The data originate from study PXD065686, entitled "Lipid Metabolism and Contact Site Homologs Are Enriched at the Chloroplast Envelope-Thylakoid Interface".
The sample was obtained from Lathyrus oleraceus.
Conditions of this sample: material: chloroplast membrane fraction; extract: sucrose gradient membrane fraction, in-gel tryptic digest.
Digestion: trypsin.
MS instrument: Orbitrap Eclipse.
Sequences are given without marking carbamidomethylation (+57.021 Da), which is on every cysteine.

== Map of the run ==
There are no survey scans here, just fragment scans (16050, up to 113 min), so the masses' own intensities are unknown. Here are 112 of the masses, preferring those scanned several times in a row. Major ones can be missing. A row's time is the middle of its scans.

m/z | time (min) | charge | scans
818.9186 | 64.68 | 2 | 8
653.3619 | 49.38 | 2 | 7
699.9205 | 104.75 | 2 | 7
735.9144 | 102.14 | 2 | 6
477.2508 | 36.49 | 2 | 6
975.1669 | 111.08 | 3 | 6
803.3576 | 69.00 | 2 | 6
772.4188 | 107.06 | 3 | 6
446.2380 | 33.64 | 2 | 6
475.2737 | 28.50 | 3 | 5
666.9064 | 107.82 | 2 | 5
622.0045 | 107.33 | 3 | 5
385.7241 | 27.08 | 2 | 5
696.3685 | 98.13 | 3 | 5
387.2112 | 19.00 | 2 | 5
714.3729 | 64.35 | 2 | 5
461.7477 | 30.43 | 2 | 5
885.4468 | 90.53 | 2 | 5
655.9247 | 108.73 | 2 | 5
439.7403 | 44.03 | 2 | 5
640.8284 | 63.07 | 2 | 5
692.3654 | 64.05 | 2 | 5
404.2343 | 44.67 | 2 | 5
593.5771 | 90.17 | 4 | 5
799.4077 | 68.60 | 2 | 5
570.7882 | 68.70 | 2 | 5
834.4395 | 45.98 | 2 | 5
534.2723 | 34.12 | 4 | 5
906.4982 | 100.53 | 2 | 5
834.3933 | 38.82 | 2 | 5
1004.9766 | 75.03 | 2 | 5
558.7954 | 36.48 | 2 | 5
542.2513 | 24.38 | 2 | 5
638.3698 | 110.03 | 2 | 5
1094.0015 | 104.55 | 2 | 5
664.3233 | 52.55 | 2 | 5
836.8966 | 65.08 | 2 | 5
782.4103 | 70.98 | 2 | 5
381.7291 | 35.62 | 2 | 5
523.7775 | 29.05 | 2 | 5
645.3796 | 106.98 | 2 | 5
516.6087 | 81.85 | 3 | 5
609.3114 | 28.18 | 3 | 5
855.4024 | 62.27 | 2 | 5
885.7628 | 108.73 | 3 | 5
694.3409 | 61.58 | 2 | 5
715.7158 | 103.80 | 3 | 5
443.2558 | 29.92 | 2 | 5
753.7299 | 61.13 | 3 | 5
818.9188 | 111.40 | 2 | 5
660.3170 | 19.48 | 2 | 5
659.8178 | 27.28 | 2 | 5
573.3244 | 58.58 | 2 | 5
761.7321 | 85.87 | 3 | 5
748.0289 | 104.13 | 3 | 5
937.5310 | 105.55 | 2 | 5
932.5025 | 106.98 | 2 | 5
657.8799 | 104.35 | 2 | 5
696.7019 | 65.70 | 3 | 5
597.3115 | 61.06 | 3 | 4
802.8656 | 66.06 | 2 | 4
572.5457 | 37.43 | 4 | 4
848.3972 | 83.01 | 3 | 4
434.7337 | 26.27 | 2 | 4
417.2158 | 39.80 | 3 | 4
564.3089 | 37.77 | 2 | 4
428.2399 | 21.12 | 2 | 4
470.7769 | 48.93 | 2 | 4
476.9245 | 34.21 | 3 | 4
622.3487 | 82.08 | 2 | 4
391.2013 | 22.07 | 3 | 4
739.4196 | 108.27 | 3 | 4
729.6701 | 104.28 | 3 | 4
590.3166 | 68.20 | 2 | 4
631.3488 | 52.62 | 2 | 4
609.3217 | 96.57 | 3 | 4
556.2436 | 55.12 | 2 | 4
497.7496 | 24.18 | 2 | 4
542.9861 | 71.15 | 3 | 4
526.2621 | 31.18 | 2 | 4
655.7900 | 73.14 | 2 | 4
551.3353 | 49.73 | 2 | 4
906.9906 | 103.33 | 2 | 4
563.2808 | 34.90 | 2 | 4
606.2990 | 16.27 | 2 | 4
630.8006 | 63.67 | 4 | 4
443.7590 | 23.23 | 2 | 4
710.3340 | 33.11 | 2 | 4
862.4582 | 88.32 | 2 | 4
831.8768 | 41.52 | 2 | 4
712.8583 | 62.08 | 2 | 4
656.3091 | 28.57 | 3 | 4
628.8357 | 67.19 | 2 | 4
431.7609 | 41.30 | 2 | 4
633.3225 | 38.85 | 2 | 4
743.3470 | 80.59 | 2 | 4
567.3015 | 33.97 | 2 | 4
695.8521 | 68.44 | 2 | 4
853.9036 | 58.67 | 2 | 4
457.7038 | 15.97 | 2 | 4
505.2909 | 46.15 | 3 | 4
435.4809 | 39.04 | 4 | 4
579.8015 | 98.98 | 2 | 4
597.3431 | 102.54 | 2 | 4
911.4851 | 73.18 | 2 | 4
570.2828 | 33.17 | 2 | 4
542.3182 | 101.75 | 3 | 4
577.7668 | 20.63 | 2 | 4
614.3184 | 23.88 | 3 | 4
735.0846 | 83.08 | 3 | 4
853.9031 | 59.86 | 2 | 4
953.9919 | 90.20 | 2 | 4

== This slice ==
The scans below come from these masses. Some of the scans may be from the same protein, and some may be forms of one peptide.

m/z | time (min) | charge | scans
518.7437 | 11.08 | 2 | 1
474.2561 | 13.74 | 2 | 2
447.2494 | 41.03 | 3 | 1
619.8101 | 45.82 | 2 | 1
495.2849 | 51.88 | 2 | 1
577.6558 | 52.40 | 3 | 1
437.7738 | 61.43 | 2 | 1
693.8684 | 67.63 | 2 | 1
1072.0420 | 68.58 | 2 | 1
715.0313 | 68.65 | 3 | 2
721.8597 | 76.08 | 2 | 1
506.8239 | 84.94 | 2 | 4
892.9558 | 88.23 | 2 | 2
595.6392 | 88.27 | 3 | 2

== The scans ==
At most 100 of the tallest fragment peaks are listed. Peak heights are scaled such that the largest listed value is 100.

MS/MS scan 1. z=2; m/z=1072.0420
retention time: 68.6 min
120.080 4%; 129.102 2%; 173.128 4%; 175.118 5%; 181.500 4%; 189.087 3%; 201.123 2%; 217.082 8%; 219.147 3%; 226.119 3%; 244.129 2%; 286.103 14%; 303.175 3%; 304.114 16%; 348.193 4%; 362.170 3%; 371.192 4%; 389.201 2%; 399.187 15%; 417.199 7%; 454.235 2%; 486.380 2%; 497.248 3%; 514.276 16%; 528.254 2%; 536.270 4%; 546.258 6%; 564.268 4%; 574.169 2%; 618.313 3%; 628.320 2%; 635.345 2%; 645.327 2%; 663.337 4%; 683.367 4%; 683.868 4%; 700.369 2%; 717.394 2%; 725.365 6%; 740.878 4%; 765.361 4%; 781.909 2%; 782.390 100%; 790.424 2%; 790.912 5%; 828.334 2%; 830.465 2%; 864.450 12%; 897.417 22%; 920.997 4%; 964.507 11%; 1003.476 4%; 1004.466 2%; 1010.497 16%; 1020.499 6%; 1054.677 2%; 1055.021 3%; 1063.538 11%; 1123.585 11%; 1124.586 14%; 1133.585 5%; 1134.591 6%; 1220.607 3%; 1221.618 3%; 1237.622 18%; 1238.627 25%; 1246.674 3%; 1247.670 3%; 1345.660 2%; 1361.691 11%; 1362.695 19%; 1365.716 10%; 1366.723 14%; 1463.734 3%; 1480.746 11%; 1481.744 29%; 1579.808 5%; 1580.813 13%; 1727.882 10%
Fragment annotation: 120.080 [imm F], 173.128 [SI-CO internal], 175.118 [y1], 189.087 [a2], 201.123 [SI internal], 217.082 [b2], 244.129 [DK internal], 286.103 [b3-H2O], 303.175 [y2], 304.114 [b3], 348.193 [SIF internal], 362.170 [FVD internal], 389.201 [a4], 399.187 [b4-H2O], 417.199 [b4], 497.248 [y4-NH3], 514.276 [y4], 536.270 [a5], 546.258 [b5-H2O], 564.268 [b5], 628.320 [y5], 645.327 [b6-H2O], 663.337 [b6], 683.367 [y12 2+], 683.868 [y12 2+ isotope], 725.365 [y6], 740.878 [y13 2+], 765.361 [y7-NH3], 781.909 [y14-NH3 2+], 782.390 [y7], 790.424 [y14 2+], 897.417 [y8], 1003.476 [b9-NH3], 1010.497 [y9], 1020.499 [b9], 1063.538 [p-NH3 2+], 1123.585 [y10], 1124.586 [y10 isotope], 1133.585 [b10], 1134.591 [b10 isotope], 1220.607 [y11-NH3], 1221.618 [y11-NH3 isotope], 1237.622 [y11], 1238.627 [y11 isotope], 1246.674 [b11], 1247.670 [b11 isotope], 1361.691 [b12], 1365.716 [y12], 1366.723 [y12 isotope], 1463.734 [y13-NH3], 1480.746 [y13], 1579.808 [y14]
Putative peptide: SESIFVDKNLIDGPNPNQR (almost certain, 99%)

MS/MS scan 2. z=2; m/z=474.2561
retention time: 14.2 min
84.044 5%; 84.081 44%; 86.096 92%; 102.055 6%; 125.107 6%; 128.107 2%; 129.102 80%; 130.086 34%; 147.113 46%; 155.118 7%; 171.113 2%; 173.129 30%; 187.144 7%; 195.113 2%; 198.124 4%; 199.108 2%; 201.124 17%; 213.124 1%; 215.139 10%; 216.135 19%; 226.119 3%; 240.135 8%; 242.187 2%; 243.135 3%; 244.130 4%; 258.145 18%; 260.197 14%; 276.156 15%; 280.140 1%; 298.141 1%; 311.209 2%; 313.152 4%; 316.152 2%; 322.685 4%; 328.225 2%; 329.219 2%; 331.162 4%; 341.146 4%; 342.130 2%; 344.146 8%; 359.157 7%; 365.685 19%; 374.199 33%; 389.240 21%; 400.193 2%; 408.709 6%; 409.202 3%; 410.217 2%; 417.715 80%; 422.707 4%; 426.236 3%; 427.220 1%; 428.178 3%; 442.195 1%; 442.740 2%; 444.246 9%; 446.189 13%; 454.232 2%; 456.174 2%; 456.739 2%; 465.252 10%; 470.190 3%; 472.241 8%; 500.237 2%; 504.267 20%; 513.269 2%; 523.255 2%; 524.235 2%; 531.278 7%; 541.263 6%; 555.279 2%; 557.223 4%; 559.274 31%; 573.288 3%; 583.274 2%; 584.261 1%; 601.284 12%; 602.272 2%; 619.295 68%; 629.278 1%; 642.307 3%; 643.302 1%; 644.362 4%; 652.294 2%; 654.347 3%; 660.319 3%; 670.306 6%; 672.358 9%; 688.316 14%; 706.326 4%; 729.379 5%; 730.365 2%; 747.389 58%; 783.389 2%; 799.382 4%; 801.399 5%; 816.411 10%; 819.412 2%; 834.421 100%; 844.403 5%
Fragment annotation: 84.044 [imm E-H2O], 84.081 [imm K-NH3], 86.096 [imm L/I], 102.055 [imm E], 129.102 [y1-H2O], 130.086 [y1-NH3], 147.113 [y1], 173.129 [a2], 198.124 [SK-H2O internal], 201.124 [b2], 215.139 [IE-CO internal], 216.135 [SK internal], 243.135 [IE internal], 244.130 [KD internal], 258.145 [y2-H2O], 276.156 [y2], 280.140 [b5 2+], 311.209 [b3-H2O], 313.152 [SKD-H2O internal], 329.219 [b3], 331.162 [SKD internal], 344.146 [DDI internal], 359.157 [KDD internal], 365.685 [y6-NH3 2+], 374.199 [y6 2+], 389.240 [y3], 408.709 [y7-H2O 2+], 409.202 [y7-NH3 2+], 417.715 [y7 2+], 426.236 [b4-H2O], 427.220 [b4-NH3], 444.246 [b4], 446.189 [SKDD internal], 465.252 [p-H2O 2+], 472.241 [KDDI internal], 504.267 [y4], 531.278 [a5], 541.263 [b5-H2O], 559.274 [b5], 601.284 [y5-H2O], 602.272 [y5-NH3], 619.295 [y5], 644.362 [a6], 654.347 [b6-H2O], 672.358 [b6], 729.379 [y6-H2O], 730.365 [y6-NH3], 747.389 [y6], 783.389 [b7-H2O], 801.399 [b7], 816.411 [y7-H2O], 834.421 [y7]
Putative peptide: LSKDDIEK (almost certain, 99%)

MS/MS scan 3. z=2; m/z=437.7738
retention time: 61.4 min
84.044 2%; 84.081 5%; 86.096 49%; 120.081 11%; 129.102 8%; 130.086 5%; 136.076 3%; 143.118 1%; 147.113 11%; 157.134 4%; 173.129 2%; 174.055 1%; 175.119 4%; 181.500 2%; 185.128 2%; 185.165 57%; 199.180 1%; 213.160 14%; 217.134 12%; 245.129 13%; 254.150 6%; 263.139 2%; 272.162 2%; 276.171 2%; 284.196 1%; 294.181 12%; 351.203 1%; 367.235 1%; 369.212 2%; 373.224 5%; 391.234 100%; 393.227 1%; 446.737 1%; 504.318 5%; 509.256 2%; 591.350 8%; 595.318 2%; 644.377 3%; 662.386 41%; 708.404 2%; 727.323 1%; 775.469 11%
Fragment annotation: 84.081 [imm K-NH3], 86.096 [imm L/I], 120.081 [imm F], 129.102 [y1-H2O], 130.086 [y1-NH3], 147.113 [y1], 157.134 [LA-CO internal], 185.128 [LA internal], 185.165 [a2], 213.160 [b2], 217.134 [PF-CO internal], 245.129 [PF internal], 254.150 [LAS-H2O internal], 272.162 [LAS internal], 276.171 [y2-H2O], 284.196 [b3], 294.181 [y2], 369.212 [ASIP internal], 373.224 [y3-H2O], 391.234 [y3], 504.318 [y4], 591.350 [y5], 644.377 [y6-H2O], 662.386 [y6], 775.469 [y7]
Putative peptide: VLASIPFK (almost certain, 99%)

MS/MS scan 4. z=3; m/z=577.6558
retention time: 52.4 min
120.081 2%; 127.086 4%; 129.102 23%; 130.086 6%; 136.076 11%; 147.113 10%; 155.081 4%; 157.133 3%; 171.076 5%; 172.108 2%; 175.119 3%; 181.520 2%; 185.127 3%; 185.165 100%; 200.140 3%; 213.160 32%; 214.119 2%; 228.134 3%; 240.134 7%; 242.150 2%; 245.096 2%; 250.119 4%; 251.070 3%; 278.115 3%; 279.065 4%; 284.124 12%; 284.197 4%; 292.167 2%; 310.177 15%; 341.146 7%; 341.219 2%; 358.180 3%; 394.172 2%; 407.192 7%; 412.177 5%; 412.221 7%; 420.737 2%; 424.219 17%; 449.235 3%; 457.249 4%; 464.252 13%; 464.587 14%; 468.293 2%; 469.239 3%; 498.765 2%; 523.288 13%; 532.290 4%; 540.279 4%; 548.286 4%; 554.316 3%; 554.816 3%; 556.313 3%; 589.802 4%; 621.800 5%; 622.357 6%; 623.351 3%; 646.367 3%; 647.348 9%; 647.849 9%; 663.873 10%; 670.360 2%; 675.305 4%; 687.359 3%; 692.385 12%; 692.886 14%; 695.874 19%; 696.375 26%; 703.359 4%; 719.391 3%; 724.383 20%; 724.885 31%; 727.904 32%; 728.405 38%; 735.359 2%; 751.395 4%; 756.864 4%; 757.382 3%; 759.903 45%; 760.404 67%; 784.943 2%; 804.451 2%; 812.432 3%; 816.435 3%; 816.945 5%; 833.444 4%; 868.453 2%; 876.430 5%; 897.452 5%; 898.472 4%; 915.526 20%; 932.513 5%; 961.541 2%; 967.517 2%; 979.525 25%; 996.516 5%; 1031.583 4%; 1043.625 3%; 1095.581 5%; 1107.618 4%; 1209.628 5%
Fragment annotation: 127.086 [GP-CO internal], 129.102 [y1-H2O], 130.086 [y1-NH3], 136.076 [imm Y], 147.113 [y1], 155.081 [GP internal], 157.133 [IA-CO internal], 185.127 [IA internal], 185.165 [a2], 213.160 [b2], 214.119 [VN internal], 242.150 [IAG internal], 245.096 [PM(+15.99) internal], 250.119 [NY-CO internal], 278.115 [NY internal], 284.124 [PGE internal], 284.197 [b3], 292.167 [y2-H2O], 310.177 [y2], 341.146 [GPGE internal], 341.219 [b4], 358.180 [PM(+15.99)I internal], 407.192 [y3-NH3], 412.221 [PGEK internal], 424.219 [y3], 457.249 [PM(+15.99)IV internal], 498.765 [b10 2+], 523.288 [y4], 554.316 [y9 2+], 554.816 [y9 2+ isotope], 556.313 [PM(+15.99)IVV internal], 622.357 [y5], 647.348 [y11 2+], 647.849 [y11 2+ isotope], 663.873 [y12-CH4SO 2+], 670.360 [PM(+15.99)IVVN internal], 687.359 [y12-NH3 2+], 692.385 [y13-CH4SO 2+], 692.886 [y13-CH4SO 2+ isotope], 695.874 [y12 2+], 696.375 [y12 2+ isotope], 724.383 [y13 2+], 724.885 [y13 2+ isotope], 727.904 [y14-CH4SO 2+], 728.405 [y14-CH4SO 2+ isotope], 751.395 [y14-NH3 2+], 759.903 [y14 2+], 760.404 [y14 2+ isotope], 915.526 [y8-CH4SO], 979.525 [y8], 996.516 [b10], 1043.625 [y9-CH4SO], 1107.618 [y9]
Putative peptide: VIAGPGEKPM(+15.99)IVVNYK (almost certain, 99%)

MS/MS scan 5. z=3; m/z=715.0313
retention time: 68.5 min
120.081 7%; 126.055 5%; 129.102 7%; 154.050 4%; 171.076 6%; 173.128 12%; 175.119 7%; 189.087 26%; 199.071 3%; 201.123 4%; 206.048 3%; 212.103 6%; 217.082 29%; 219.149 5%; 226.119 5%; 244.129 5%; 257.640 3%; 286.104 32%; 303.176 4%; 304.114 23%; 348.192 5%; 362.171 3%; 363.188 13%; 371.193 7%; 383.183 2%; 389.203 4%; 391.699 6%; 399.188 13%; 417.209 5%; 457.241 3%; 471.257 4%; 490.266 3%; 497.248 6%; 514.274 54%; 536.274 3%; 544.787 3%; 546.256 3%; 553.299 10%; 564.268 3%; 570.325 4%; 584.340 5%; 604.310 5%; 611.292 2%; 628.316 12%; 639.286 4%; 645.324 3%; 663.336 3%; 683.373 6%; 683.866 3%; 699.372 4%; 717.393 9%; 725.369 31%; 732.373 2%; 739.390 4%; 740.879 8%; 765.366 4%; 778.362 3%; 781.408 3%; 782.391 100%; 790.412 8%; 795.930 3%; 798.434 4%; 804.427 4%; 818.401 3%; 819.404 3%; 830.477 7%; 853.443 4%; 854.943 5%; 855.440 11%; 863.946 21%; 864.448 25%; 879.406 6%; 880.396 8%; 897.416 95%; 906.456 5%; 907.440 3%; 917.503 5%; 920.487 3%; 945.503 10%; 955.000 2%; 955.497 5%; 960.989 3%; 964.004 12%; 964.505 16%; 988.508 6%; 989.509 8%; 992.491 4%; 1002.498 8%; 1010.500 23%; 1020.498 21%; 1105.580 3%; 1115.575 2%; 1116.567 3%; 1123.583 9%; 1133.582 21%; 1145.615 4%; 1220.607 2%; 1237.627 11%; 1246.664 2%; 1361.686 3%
Same neutral mass as scan 1, at another charge and at about the same time. Shared peaks include that scan's y6, y7, y8, y9, y10, y11, y13 2+ and y14 2+.
Fragment annotation: 120.081 [imm F], 173.128 [SI-CO internal], 175.119 [y1], 189.087 [a2], 199.071 [b2-H2O], 201.123 [SI internal], 212.103 [PN internal], 217.082 [b2], 244.129 [DK internal], 257.640 [y4 2+], 286.104 [b3-H2O], 303.176 [y2], 304.114 [b3], 348.192 [SIF internal], 362.171 [FVD internal], 363.188 [y6 2+], 383.183 [y7-NH3 2+], 391.699 [y7 2+], 399.188 [b4-H2O], 457.241 [VDKN internal], 471.257 [DKNL internal], 490.266 [FVDK internal], 497.248 [y4-NH3], 514.274 [y4], 536.274 [a5], 546.256 [b5-H2O], 564.268 [b5], 611.292 [y5-NH3], 628.316 [y5], 645.324 [b6-H2O], 663.336 [b6], 725.369 [y6], 740.879 [y13 2+], 765.366 [y7-NH3], 778.362 [b7], 781.408 [y14-H2O 2+], 782.391 [y7], 790.412 [y14 2+], 855.440 [y15-NH3 2+], 879.406 [y8-H2O], 880.396 [y8-NH3], 897.416 [y8], 906.456 [b8], 920.487 [y16 2+], 955.000 [y17-H2O 2+], 955.497 [y17-NH3 2+], 964.004 [y17 2+], 964.505 [y17 2+ isotope], 992.491 [y9-H2O], 1002.498 [b9-H2O], 1010.500 [y9], 1020.498 [b9], 1105.580 [y10-H2O], 1115.575 [b10-H2O], 1123.583 [y10], 1133.582 [b10], 1220.607 [y11-NH3], 1237.627 [y11], 1246.664 [b11], 1361.686 [b12]
Putative peptide: SESIFVDKNLIDGPNPNQR (almost certain, 99%)

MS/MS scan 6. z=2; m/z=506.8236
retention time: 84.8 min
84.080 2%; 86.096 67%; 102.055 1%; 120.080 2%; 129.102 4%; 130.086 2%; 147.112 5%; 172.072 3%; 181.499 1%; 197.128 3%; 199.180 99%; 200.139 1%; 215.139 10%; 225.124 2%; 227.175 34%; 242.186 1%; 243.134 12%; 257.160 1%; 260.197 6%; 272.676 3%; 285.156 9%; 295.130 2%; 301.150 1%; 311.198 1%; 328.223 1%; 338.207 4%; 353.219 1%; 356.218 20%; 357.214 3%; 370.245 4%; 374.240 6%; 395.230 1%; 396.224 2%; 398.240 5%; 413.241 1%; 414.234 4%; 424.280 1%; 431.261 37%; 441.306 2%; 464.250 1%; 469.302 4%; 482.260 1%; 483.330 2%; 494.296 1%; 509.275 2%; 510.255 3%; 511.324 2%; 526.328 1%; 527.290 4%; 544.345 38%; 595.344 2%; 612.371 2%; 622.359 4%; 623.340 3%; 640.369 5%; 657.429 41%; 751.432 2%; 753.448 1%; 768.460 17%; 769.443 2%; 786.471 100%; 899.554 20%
Fragment annotation: 84.080 [imm K-NH3], 86.096 [imm L/I], 102.055 [imm E], 129.102 [y1-H2O], 130.086 [y1-NH3], 147.112 [y1], 172.072 [GN internal], 199.180 [a2], 215.139 [LE-CO internal], 225.124 [LE-H2O internal], 227.175 [b2], 242.186 [y2-H2O], 243.134 [LE internal], 260.197 [y2], 272.676 [y5 2+], 285.156 [LGN internal], 328.223 [a3], 338.207 [b3-H2O], 356.218 [b3], 357.214 [y3-NH3], 374.240 [y3], 398.240 [LLGN internal], 413.241 [ELLG internal], 414.234 [y4-NH3], 431.261 [y4], 441.306 [a4], 469.302 [b4], 544.345 [y5], 657.429 [y6], 753.448 [b7], 768.460 [y7-H2O], 769.443 [y7-NH3], 786.471 [y7], 899.554 [y8]
Putative peptide: LLELLGNLK (almost certain, 99%)

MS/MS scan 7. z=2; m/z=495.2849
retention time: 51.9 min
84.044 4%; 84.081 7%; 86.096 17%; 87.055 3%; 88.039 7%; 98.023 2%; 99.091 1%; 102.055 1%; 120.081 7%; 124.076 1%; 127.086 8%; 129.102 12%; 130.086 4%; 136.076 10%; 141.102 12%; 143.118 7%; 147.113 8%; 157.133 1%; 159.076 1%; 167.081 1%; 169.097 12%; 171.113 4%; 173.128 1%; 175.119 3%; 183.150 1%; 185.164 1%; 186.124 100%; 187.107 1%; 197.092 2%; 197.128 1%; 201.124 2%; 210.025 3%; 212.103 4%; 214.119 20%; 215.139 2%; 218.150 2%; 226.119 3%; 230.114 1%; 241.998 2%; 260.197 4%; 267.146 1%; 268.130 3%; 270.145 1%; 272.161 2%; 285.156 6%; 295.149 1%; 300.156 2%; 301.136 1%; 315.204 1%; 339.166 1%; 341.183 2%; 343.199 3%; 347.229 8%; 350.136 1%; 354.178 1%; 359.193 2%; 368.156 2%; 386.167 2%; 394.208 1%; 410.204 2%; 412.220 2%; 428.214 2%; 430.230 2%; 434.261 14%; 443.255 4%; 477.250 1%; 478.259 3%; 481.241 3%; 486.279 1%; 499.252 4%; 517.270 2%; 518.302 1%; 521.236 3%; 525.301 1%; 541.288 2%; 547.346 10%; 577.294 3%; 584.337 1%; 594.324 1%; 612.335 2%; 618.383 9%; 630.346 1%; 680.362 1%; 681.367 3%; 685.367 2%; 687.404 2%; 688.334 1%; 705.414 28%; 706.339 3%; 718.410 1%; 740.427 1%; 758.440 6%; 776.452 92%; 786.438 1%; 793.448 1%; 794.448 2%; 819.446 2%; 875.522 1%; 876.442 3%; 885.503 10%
Fragment annotation: 84.081 [imm K-NH3], 86.096 [imm L/I], 87.055 [a1], 129.102 [y1-H2O], 130.086 [y1-NH3], 143.118 [VA-CO internal], 147.113 [y1], 159.076 [AS internal], 171.113 [VA internal], 173.128 [LS-CO internal], 186.124 [a2], 197.092 [b2-NH3], 201.124 [LS internal], 212.103 [ASA-H2O internal], 214.119 [b2], 230.114 [ASA internal], 260.197 [y2], 267.146 [b3-H2O], 268.130 [b3-NH3], 272.161 [SAL internal], 285.156 [b3], 343.199 [ASAL internal], 347.229 [y3], 354.178 [b4-H2O], 359.193 [SALS internal], 434.261 [y4], 486.279 [p-H2O 2+], 547.346 [y5], 618.383 [y6], 687.404 [y7-H2O], 705.414 [y7], 758.440 [y8-H2O], 776.452 [y8], 875.522 [y9]
Putative peptide: NVASALSSLK (almost certain, 99%)

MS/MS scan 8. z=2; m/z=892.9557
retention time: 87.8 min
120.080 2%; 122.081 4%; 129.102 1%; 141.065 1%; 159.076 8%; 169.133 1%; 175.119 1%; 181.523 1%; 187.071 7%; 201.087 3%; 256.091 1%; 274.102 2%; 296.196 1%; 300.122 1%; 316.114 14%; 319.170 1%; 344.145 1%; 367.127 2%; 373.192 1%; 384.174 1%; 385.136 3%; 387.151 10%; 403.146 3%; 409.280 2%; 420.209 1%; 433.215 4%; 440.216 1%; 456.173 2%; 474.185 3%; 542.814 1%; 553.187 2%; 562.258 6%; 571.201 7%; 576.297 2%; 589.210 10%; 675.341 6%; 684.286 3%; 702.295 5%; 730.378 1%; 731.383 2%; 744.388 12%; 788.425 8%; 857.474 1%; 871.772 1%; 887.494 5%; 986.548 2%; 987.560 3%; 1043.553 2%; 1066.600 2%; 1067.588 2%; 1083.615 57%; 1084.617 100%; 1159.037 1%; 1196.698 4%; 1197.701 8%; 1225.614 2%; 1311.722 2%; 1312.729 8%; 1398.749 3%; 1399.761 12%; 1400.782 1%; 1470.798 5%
Fragment annotation: 159.076 [a2], 175.119 [y1], 187.071 [b2], 201.087 [AQ(+0.98) internal], 256.091 [ASD-H2O internal], 274.102 [ASD internal], 296.196 [PVV internal], 316.114 [b3], 319.170 [y3], 387.151 [b4], 403.146 [Q(+0.98)ASD internal], 409.280 [IPVV internal], 433.215 [y4], 456.173 [b5-H2O], 474.185 [b5], 562.258 [y5], 571.201 [b6-H2O], 589.210 [b6], 675.341 [y6], 684.286 [b7-H2O], 702.295 [b7], 788.425 [y7], 887.494 [y8], 1083.615 [y10], 1196.698 [y11], 1311.722 [y12], 1398.749 [y13]
Putative peptide: DAQ(+0.98)ASDIPVVLIENSGR (almost certain, 99%)

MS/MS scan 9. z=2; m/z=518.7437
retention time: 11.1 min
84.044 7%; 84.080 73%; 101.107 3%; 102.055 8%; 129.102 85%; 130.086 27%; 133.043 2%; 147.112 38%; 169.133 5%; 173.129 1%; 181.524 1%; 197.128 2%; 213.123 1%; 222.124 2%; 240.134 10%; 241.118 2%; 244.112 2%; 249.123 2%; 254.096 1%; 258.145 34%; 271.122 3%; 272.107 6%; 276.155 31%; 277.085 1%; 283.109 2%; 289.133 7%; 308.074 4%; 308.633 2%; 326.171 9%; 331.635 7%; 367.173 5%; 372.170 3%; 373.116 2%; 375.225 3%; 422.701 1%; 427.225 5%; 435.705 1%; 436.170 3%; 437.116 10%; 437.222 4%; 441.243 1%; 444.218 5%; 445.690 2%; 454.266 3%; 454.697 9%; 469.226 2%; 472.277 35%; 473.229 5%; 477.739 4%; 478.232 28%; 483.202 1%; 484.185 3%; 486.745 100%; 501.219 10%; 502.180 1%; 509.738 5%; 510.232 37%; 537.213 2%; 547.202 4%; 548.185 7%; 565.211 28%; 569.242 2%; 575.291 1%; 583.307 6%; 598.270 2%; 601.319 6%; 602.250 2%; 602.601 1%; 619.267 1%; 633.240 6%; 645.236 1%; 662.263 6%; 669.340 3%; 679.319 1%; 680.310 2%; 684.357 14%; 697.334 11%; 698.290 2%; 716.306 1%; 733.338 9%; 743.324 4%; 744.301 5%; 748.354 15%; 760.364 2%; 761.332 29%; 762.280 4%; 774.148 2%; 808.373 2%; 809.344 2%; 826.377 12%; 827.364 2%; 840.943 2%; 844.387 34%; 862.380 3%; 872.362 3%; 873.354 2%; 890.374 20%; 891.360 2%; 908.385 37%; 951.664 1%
Fragment annotation: 84.044 [imm E-H2O], 84.080 [imm K-NH3], 101.107 [a1], 102.055 [imm E], 129.102 [y1-H2O], 130.086 [y1-NH3], 133.043 [imm C(cam)], 147.112 [y1], 169.133 [PV-CO internal], 197.128 [PV internal], 258.145 [y2-H2O], 271.122 [b2-H2O], 272.107 [b2-NH3], 276.155 [y2], 277.085 [M(+15.99)E internal], 283.109 [b4 2+], 289.133 [b2], 308.074 [CM(+15.99) internal], 326.171 [EPV internal], 331.635 [b5 2+], 372.170 [b3-CH4SO], 375.225 [y3], 436.170 [b3], 437.116 [CM(+15.99)E internal], 445.690 [b7 2+], 454.266 [y4-H2O], 454.697 [y7 2+], 472.277 [y4], 486.745 [p-CH4SO 2+], 509.738 [p-H2O 2+], 510.232 [p-NH3 2+], 537.213 [a4], 547.202 [b4-H2O], 548.185 [b4-NH3], 565.211 [b4], 583.307 [y5-H2O], 601.319 [y5], 645.236 [b5-NH3], 662.263 [b5], 684.357 [y6-CH4SO], 697.334 [b6-CH4SO], 733.338 [a6], 743.324 [b6-H2O], 744.301 [b6-NH3], 748.354 [y6], 761.332 [b6], 826.377 [b7-CH4SO], 844.387 [y7-CH4SO], 862.380 [a7], 872.362 [b7-H2O], 873.354 [b7-NH3], 890.374 [b7], 891.360 [y7-NH3], 908.385 [y7]
Putative peptide: KCM(+15.99)EPVEK (almost certain, 99%)

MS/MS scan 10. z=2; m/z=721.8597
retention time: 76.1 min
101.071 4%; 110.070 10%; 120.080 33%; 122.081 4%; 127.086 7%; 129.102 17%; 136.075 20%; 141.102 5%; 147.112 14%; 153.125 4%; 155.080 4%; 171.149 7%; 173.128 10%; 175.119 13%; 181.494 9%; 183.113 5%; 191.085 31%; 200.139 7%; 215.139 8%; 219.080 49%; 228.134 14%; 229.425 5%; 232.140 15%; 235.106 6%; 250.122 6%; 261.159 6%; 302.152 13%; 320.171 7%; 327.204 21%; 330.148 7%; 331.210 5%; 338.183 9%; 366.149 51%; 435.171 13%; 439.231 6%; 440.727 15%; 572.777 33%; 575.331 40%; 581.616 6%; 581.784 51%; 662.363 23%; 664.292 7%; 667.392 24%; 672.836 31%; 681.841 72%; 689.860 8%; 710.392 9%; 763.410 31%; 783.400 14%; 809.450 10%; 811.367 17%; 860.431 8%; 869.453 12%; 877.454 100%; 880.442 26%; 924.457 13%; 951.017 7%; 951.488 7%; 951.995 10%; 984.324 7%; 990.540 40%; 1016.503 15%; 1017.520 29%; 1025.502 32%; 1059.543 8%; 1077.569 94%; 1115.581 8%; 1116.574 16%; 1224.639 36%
Fragment annotation: 120.080 [imm F], 155.080 [b2-CH4SO], 175.119 [y1], 191.085 [a2], 200.139 [IN-CO internal], 219.080 [b2], 228.134 [IN internal], 232.140 [y2], 302.152 [b3-CH4SO], 331.210 [y3], 366.149 [b3], 435.171 [b4-H2O], 439.231 [y8 2+], 575.331 [y5], 662.363 [y6], 689.860 [p-CH4SO 2+], 763.410 [y7], 860.431 [y8-NH3], 877.454 [y8], 990.540 [y9], 1077.569 [y10], 1224.639 [y11]
Putative peptide: M(+15.99)AFSINTSPFVGR (almost certain, 99%)

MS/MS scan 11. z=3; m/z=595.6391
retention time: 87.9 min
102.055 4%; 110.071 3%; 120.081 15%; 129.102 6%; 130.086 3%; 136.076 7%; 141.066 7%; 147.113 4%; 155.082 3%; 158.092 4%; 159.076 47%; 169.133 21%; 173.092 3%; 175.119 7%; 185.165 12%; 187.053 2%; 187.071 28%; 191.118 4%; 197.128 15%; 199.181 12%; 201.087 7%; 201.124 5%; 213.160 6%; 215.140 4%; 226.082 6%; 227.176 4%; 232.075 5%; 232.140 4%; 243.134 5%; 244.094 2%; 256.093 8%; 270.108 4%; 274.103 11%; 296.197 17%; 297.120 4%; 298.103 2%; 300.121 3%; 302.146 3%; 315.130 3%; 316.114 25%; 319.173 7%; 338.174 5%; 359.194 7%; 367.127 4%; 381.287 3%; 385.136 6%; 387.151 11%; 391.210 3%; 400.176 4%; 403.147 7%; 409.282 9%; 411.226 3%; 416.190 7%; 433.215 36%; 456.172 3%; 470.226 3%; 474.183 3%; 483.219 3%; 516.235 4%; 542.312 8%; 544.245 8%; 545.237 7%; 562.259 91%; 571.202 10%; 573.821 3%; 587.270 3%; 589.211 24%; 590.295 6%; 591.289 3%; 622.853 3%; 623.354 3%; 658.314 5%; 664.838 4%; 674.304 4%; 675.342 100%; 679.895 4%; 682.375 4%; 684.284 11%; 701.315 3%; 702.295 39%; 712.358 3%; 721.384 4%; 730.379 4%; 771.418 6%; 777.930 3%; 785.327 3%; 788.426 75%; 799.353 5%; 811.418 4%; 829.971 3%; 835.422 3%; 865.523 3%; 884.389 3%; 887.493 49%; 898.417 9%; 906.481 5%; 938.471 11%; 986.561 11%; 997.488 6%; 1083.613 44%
Same neutral mass as scan 8, at another charge and at about the same time. The peaks in common include that scan's y1, y3, y4, y5, y6, y7, y8 and y10.
Fragment annotation: 102.055 [imm E], 158.092 [y1-NH3], 159.076 [a2], 169.133 [PV-CO internal], 173.092 [AQ(+0.98)-CO internal], 175.119 [y1], 185.165 [VL-CO internal], 187.071 [b2], 197.128 [PV internal], 199.181 [LI-CO internal], 201.087 [AQ(+0.98) internal], 213.160 [VL internal], 215.140 [IE-CO internal], 226.082 [EN-H2O internal], 227.176 [LI internal], 232.140 [y2], 243.134 [IE internal], 244.094 [EN internal], 256.093 [ASD-H2O internal], 274.103 [ASD internal], 296.197 [PVV internal], 298.103 [b3-H2O], 302.146 [y3-NH3], 316.114 [b3], 319.173 [y3], 338.174 [y6 2+], 387.151 [b4], 403.147 [Q(+0.98)ASD internal], 409.282 [IPVV internal], 416.190 [y4-NH3], 433.215 [y4], 456.172 [b5-H2O], 474.183 [b5], 542.312 [y10 2+], 544.245 [y5-H2O], 545.237 [y5-NH3], 562.259 [y5], 571.202 [b6-H2O], 589.211 [b6], 658.314 [y6-NH3], 674.304 [a7], 675.342 [y6], 684.284 [b7-H2O], 702.295 [b7], 788.426 [y7], 799.353 [b8], 887.493 [y8], 898.417 [b9], 986.561 [y9], 997.488 [b10], 1083.613 [y10]
Putative peptide: DAQ(+0.98)ASDIPVVLIENSGR (almost certain, 98%)

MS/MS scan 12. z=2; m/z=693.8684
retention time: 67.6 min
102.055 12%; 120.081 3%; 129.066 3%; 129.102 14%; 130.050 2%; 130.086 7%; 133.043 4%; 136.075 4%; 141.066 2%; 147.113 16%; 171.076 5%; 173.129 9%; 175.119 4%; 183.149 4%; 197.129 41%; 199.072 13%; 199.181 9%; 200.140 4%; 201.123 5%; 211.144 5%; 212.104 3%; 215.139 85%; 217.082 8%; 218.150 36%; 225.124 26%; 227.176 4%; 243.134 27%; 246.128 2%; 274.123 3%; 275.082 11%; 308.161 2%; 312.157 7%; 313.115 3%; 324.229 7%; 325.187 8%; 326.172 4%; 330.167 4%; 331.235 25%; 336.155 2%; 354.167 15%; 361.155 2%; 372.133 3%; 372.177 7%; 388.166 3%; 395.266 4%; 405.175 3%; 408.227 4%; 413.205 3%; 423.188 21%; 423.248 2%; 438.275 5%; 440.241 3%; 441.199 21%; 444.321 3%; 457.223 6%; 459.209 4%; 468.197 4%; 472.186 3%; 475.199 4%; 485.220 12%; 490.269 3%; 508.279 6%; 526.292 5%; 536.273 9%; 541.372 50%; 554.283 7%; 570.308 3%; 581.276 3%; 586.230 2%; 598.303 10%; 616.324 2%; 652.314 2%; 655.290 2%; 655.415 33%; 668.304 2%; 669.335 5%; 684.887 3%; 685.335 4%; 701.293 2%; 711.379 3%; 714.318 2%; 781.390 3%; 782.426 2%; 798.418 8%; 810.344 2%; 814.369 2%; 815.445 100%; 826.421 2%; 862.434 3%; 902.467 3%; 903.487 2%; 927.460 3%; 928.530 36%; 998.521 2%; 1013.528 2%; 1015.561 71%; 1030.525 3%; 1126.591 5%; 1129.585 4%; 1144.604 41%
Fragment annotation: 102.055 [a1], 129.102 [y1-H2O], 130.086 [y1-NH3], 133.043 [imm C(cam)], 147.113 [y1], 183.149 [PI-CO internal], 199.072 [ES-H2O internal], 199.181 [II-CO internal], 200.140 [y2-H2O], 201.123 [y2-NH3], 211.144 [PI internal], 212.104 [NP internal], 215.139 [a2], 217.082 [ES internal], 218.150 [y2], 225.124 [b2-H2O], 227.176 [II internal], 243.134 [b2], 246.128 [LC-CO internal], 274.123 [LC internal], 275.082 [CN internal], 312.157 [LES-H2O internal], 324.229 [PII internal], 325.187 [NPI internal], 330.167 [LES internal], 331.235 [y3], 354.167 [b3-H2O], 361.155 [SLC internal], 372.133 [CNP internal], 372.177 [b3], 388.166 [LCN internal], 395.266 [PIIA internal], 408.227 [y7 2+], 438.275 [NPII internal], 441.199 [b4-H2O], 444.321 [y4], 459.209 [b4], 475.199 [SLCN internal], 485.220 [LCNP internal], 541.372 [y5], 554.283 [b5-H2O], 655.415 [y6], 714.318 [b6-H2O], 798.418 [y7-NH3], 815.445 [y7], 928.530 [y8], 1015.561 [y9], 1126.591 [y10-H2O], 1144.604 [y10]
Putative peptide: ELESLCNPIIAK (almost certain, 99%)

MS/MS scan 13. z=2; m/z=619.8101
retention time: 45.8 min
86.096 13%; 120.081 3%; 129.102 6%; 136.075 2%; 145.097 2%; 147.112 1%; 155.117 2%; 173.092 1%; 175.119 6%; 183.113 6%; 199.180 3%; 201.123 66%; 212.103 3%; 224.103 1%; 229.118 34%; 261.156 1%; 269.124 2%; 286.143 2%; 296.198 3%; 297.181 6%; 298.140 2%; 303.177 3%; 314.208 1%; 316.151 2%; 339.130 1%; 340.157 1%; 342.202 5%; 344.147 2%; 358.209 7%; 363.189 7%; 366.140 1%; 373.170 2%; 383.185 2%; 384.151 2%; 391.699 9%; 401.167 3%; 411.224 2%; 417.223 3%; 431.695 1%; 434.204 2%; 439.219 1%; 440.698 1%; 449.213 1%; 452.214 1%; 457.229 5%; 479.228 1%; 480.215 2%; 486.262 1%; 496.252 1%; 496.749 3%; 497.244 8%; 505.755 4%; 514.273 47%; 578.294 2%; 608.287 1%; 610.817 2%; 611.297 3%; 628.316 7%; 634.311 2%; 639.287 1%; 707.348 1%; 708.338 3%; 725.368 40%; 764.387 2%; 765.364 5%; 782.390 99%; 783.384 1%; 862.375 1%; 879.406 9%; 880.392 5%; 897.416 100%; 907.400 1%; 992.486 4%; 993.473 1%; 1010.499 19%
Against scan 1, this peptide measures about 904.46 Da lighter. Shared peaks include scan 1's y1, y2, y4, y5, y6, y7, y8 and y9. Shifted by that mass: that scan's b10 to 229.118 (b2 here), b11 to 342.202 (b3 here), b12 to 457.229 (b4 here).
Fragment annotation: 86.096 [imm L/I], 175.119 [y1], 201.123 [a2], 212.103 [PN internal], 229.118 [b2], 269.124 [GPN internal], 303.177 [y2], 314.208 [a3], 342.202 [b3], 363.189 [y6 2+], 383.185 [y7-NH3 2+], 384.151 [DGPN internal], 391.699 [y7 2+], 417.223 [y3], 439.219 [b4-H2O], 440.698 [y8-NH3 2+], 449.213 [y8 2+], 457.229 [b4], 496.749 [y9-H2O 2+], 497.244 [y4-NH3], 505.755 [y9 2+], 514.273 [y4], 628.316 [y5], 708.338 [y6-NH3], 725.368 [y6], 765.364 [y7-NH3], 782.390 [y7], 879.406 [y8-H2O], 880.392 [y8-NH3], 897.416 [y8], 992.486 [y9-H2O], 993.473 [y9-NH3], 1010.499 [y9]
Putative peptide: N(+0.98)LIDGPNPNQR (almost certain, 98%)

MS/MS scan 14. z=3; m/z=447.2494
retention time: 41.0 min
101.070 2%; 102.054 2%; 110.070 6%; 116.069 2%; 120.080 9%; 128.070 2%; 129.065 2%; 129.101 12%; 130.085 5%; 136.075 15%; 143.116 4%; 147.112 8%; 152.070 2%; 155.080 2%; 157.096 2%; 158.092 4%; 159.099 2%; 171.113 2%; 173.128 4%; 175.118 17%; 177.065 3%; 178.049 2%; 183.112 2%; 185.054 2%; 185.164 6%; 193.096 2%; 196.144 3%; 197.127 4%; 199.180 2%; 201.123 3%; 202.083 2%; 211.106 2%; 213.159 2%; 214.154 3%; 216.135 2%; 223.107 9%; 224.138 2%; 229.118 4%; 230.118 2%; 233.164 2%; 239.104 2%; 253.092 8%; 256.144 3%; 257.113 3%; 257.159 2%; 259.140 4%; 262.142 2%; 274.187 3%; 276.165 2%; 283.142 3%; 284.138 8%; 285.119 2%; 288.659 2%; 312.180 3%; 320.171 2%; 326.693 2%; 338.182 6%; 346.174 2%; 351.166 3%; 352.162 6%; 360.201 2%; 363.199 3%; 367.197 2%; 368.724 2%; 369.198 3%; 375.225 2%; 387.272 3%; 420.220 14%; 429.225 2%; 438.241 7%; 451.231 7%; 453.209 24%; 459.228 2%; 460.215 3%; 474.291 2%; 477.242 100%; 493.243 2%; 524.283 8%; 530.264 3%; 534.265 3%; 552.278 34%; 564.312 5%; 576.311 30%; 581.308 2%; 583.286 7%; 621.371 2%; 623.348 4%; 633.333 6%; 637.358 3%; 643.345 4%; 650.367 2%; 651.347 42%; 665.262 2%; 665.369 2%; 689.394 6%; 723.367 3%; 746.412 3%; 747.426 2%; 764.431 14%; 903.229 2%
Fragment annotation: 110.070 [imm H], 129.101 [VG-CO internal], 157.096 [VG internal], 158.092 [y1-NH3], 173.128 [a2], 175.118 [y1], 183.112 [b2-H2O], 185.164 [VL-CO internal], 201.123 [b2], 202.083 [GGS internal], 213.159 [VL internal], 230.118 [y5-H2O 2+], 253.092 [HD internal], 259.140 [y2-NH3], 276.165 [y2], 288.659 [y6 2+], 320.171 [b3-H2O], 338.182 [b3], 346.174 [y3-NH3], 352.162 [HDV internal], 363.199 [y3], 420.220 [y4], 451.231 [HDVV internal], 453.209 [b4], 459.228 [y5-H2O], 460.215 [y5-NH3], 477.242 [y5], 524.283 [a5], 534.265 [b5-H2O], 552.278 [b5], 576.311 [y6], 623.348 [a6], 633.333 [b6-H2O], 651.347 [b6], 689.394 [y7], 764.431 [b7]
Putative peptide: SIHDVVLVGGSTR (almost certain, 99%)

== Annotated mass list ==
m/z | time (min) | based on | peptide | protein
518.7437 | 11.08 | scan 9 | KCM(+15.99)EPVEK | Mediator of RNA polymerase II transcription subunit 37c (A0A9D4XTA7)
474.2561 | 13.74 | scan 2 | LSKDDIEK | Mediator of RNA polymerase II transcription subunit 37c (A0A9D4XTA7)
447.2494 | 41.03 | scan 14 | SIHDVVLVGGSTR | Mediator of RNA polymerase II transcription subunit 37c (A0A9D4XTA7)
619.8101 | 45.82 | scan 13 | N(+0.98)LIDGPNPNQR | TOC34
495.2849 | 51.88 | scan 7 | NVASALSSLK | Phosphoribosylaminoimidazole-succinocarboxamide synthase, chloroplastic (A0A9D4YDR9)
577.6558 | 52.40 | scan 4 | VIAGPGEKPM(+15.99)IVVNYK | a variant or close relative of Mediator of RNA polymerase II transcription subunit 37c (A0A9D4XTA7)
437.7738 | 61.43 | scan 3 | VLASIPFK | Phosphoribosylaminoimidazole-succinocarboxamide synthase, chloroplastic (A0A9D4YDR9)
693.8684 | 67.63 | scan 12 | ELESLCNPIIAK | a variant or close relative of Mediator of RNA polymerase II transcription subunit 37c (A0A9D4XTA7)
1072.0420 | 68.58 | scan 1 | SESIFVDKNLIDGPNPNQR | TOC34
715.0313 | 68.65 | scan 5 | SESIFVDKNLIDGPNPNQR | TOC34
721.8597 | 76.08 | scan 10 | M(+15.99)AFSINTSPFVGR | Elongation factor TypA-like svr3 (A0A9D4W8I3)
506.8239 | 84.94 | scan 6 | LLELLGNLK | TOC34
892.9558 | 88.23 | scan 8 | DAQ(+0.98)ASDIPVVLIENSGR | TOC34
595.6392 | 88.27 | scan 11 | DAQ(+0.98)ASDIPVVLIENSGR | TOC34

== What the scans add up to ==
- Scans 1, 5, 6, 8, 11 and 13: 4 peptides of Translocase of chloroplast 34 (TOC34, Q41009). These scans cover residues 25-33, 198-214 and 247-265 of its 310 residues.
- Scans 2, 4, 9, 12 and 14: 5 peptides of Mediator of RNA polymerase II transcription subunit 37c (KIW84_031828, A0A9D4XTA7) or of its close relatives.
- Scans 3 and 7: 2 peptides of Phosphoribosylaminoimidazole-succinocarboxamide synthase, chloroplastic (KIW84_022188, A0A9D4YDR9). These scans cover residues 130-137 and 392-401 of its 401 residues.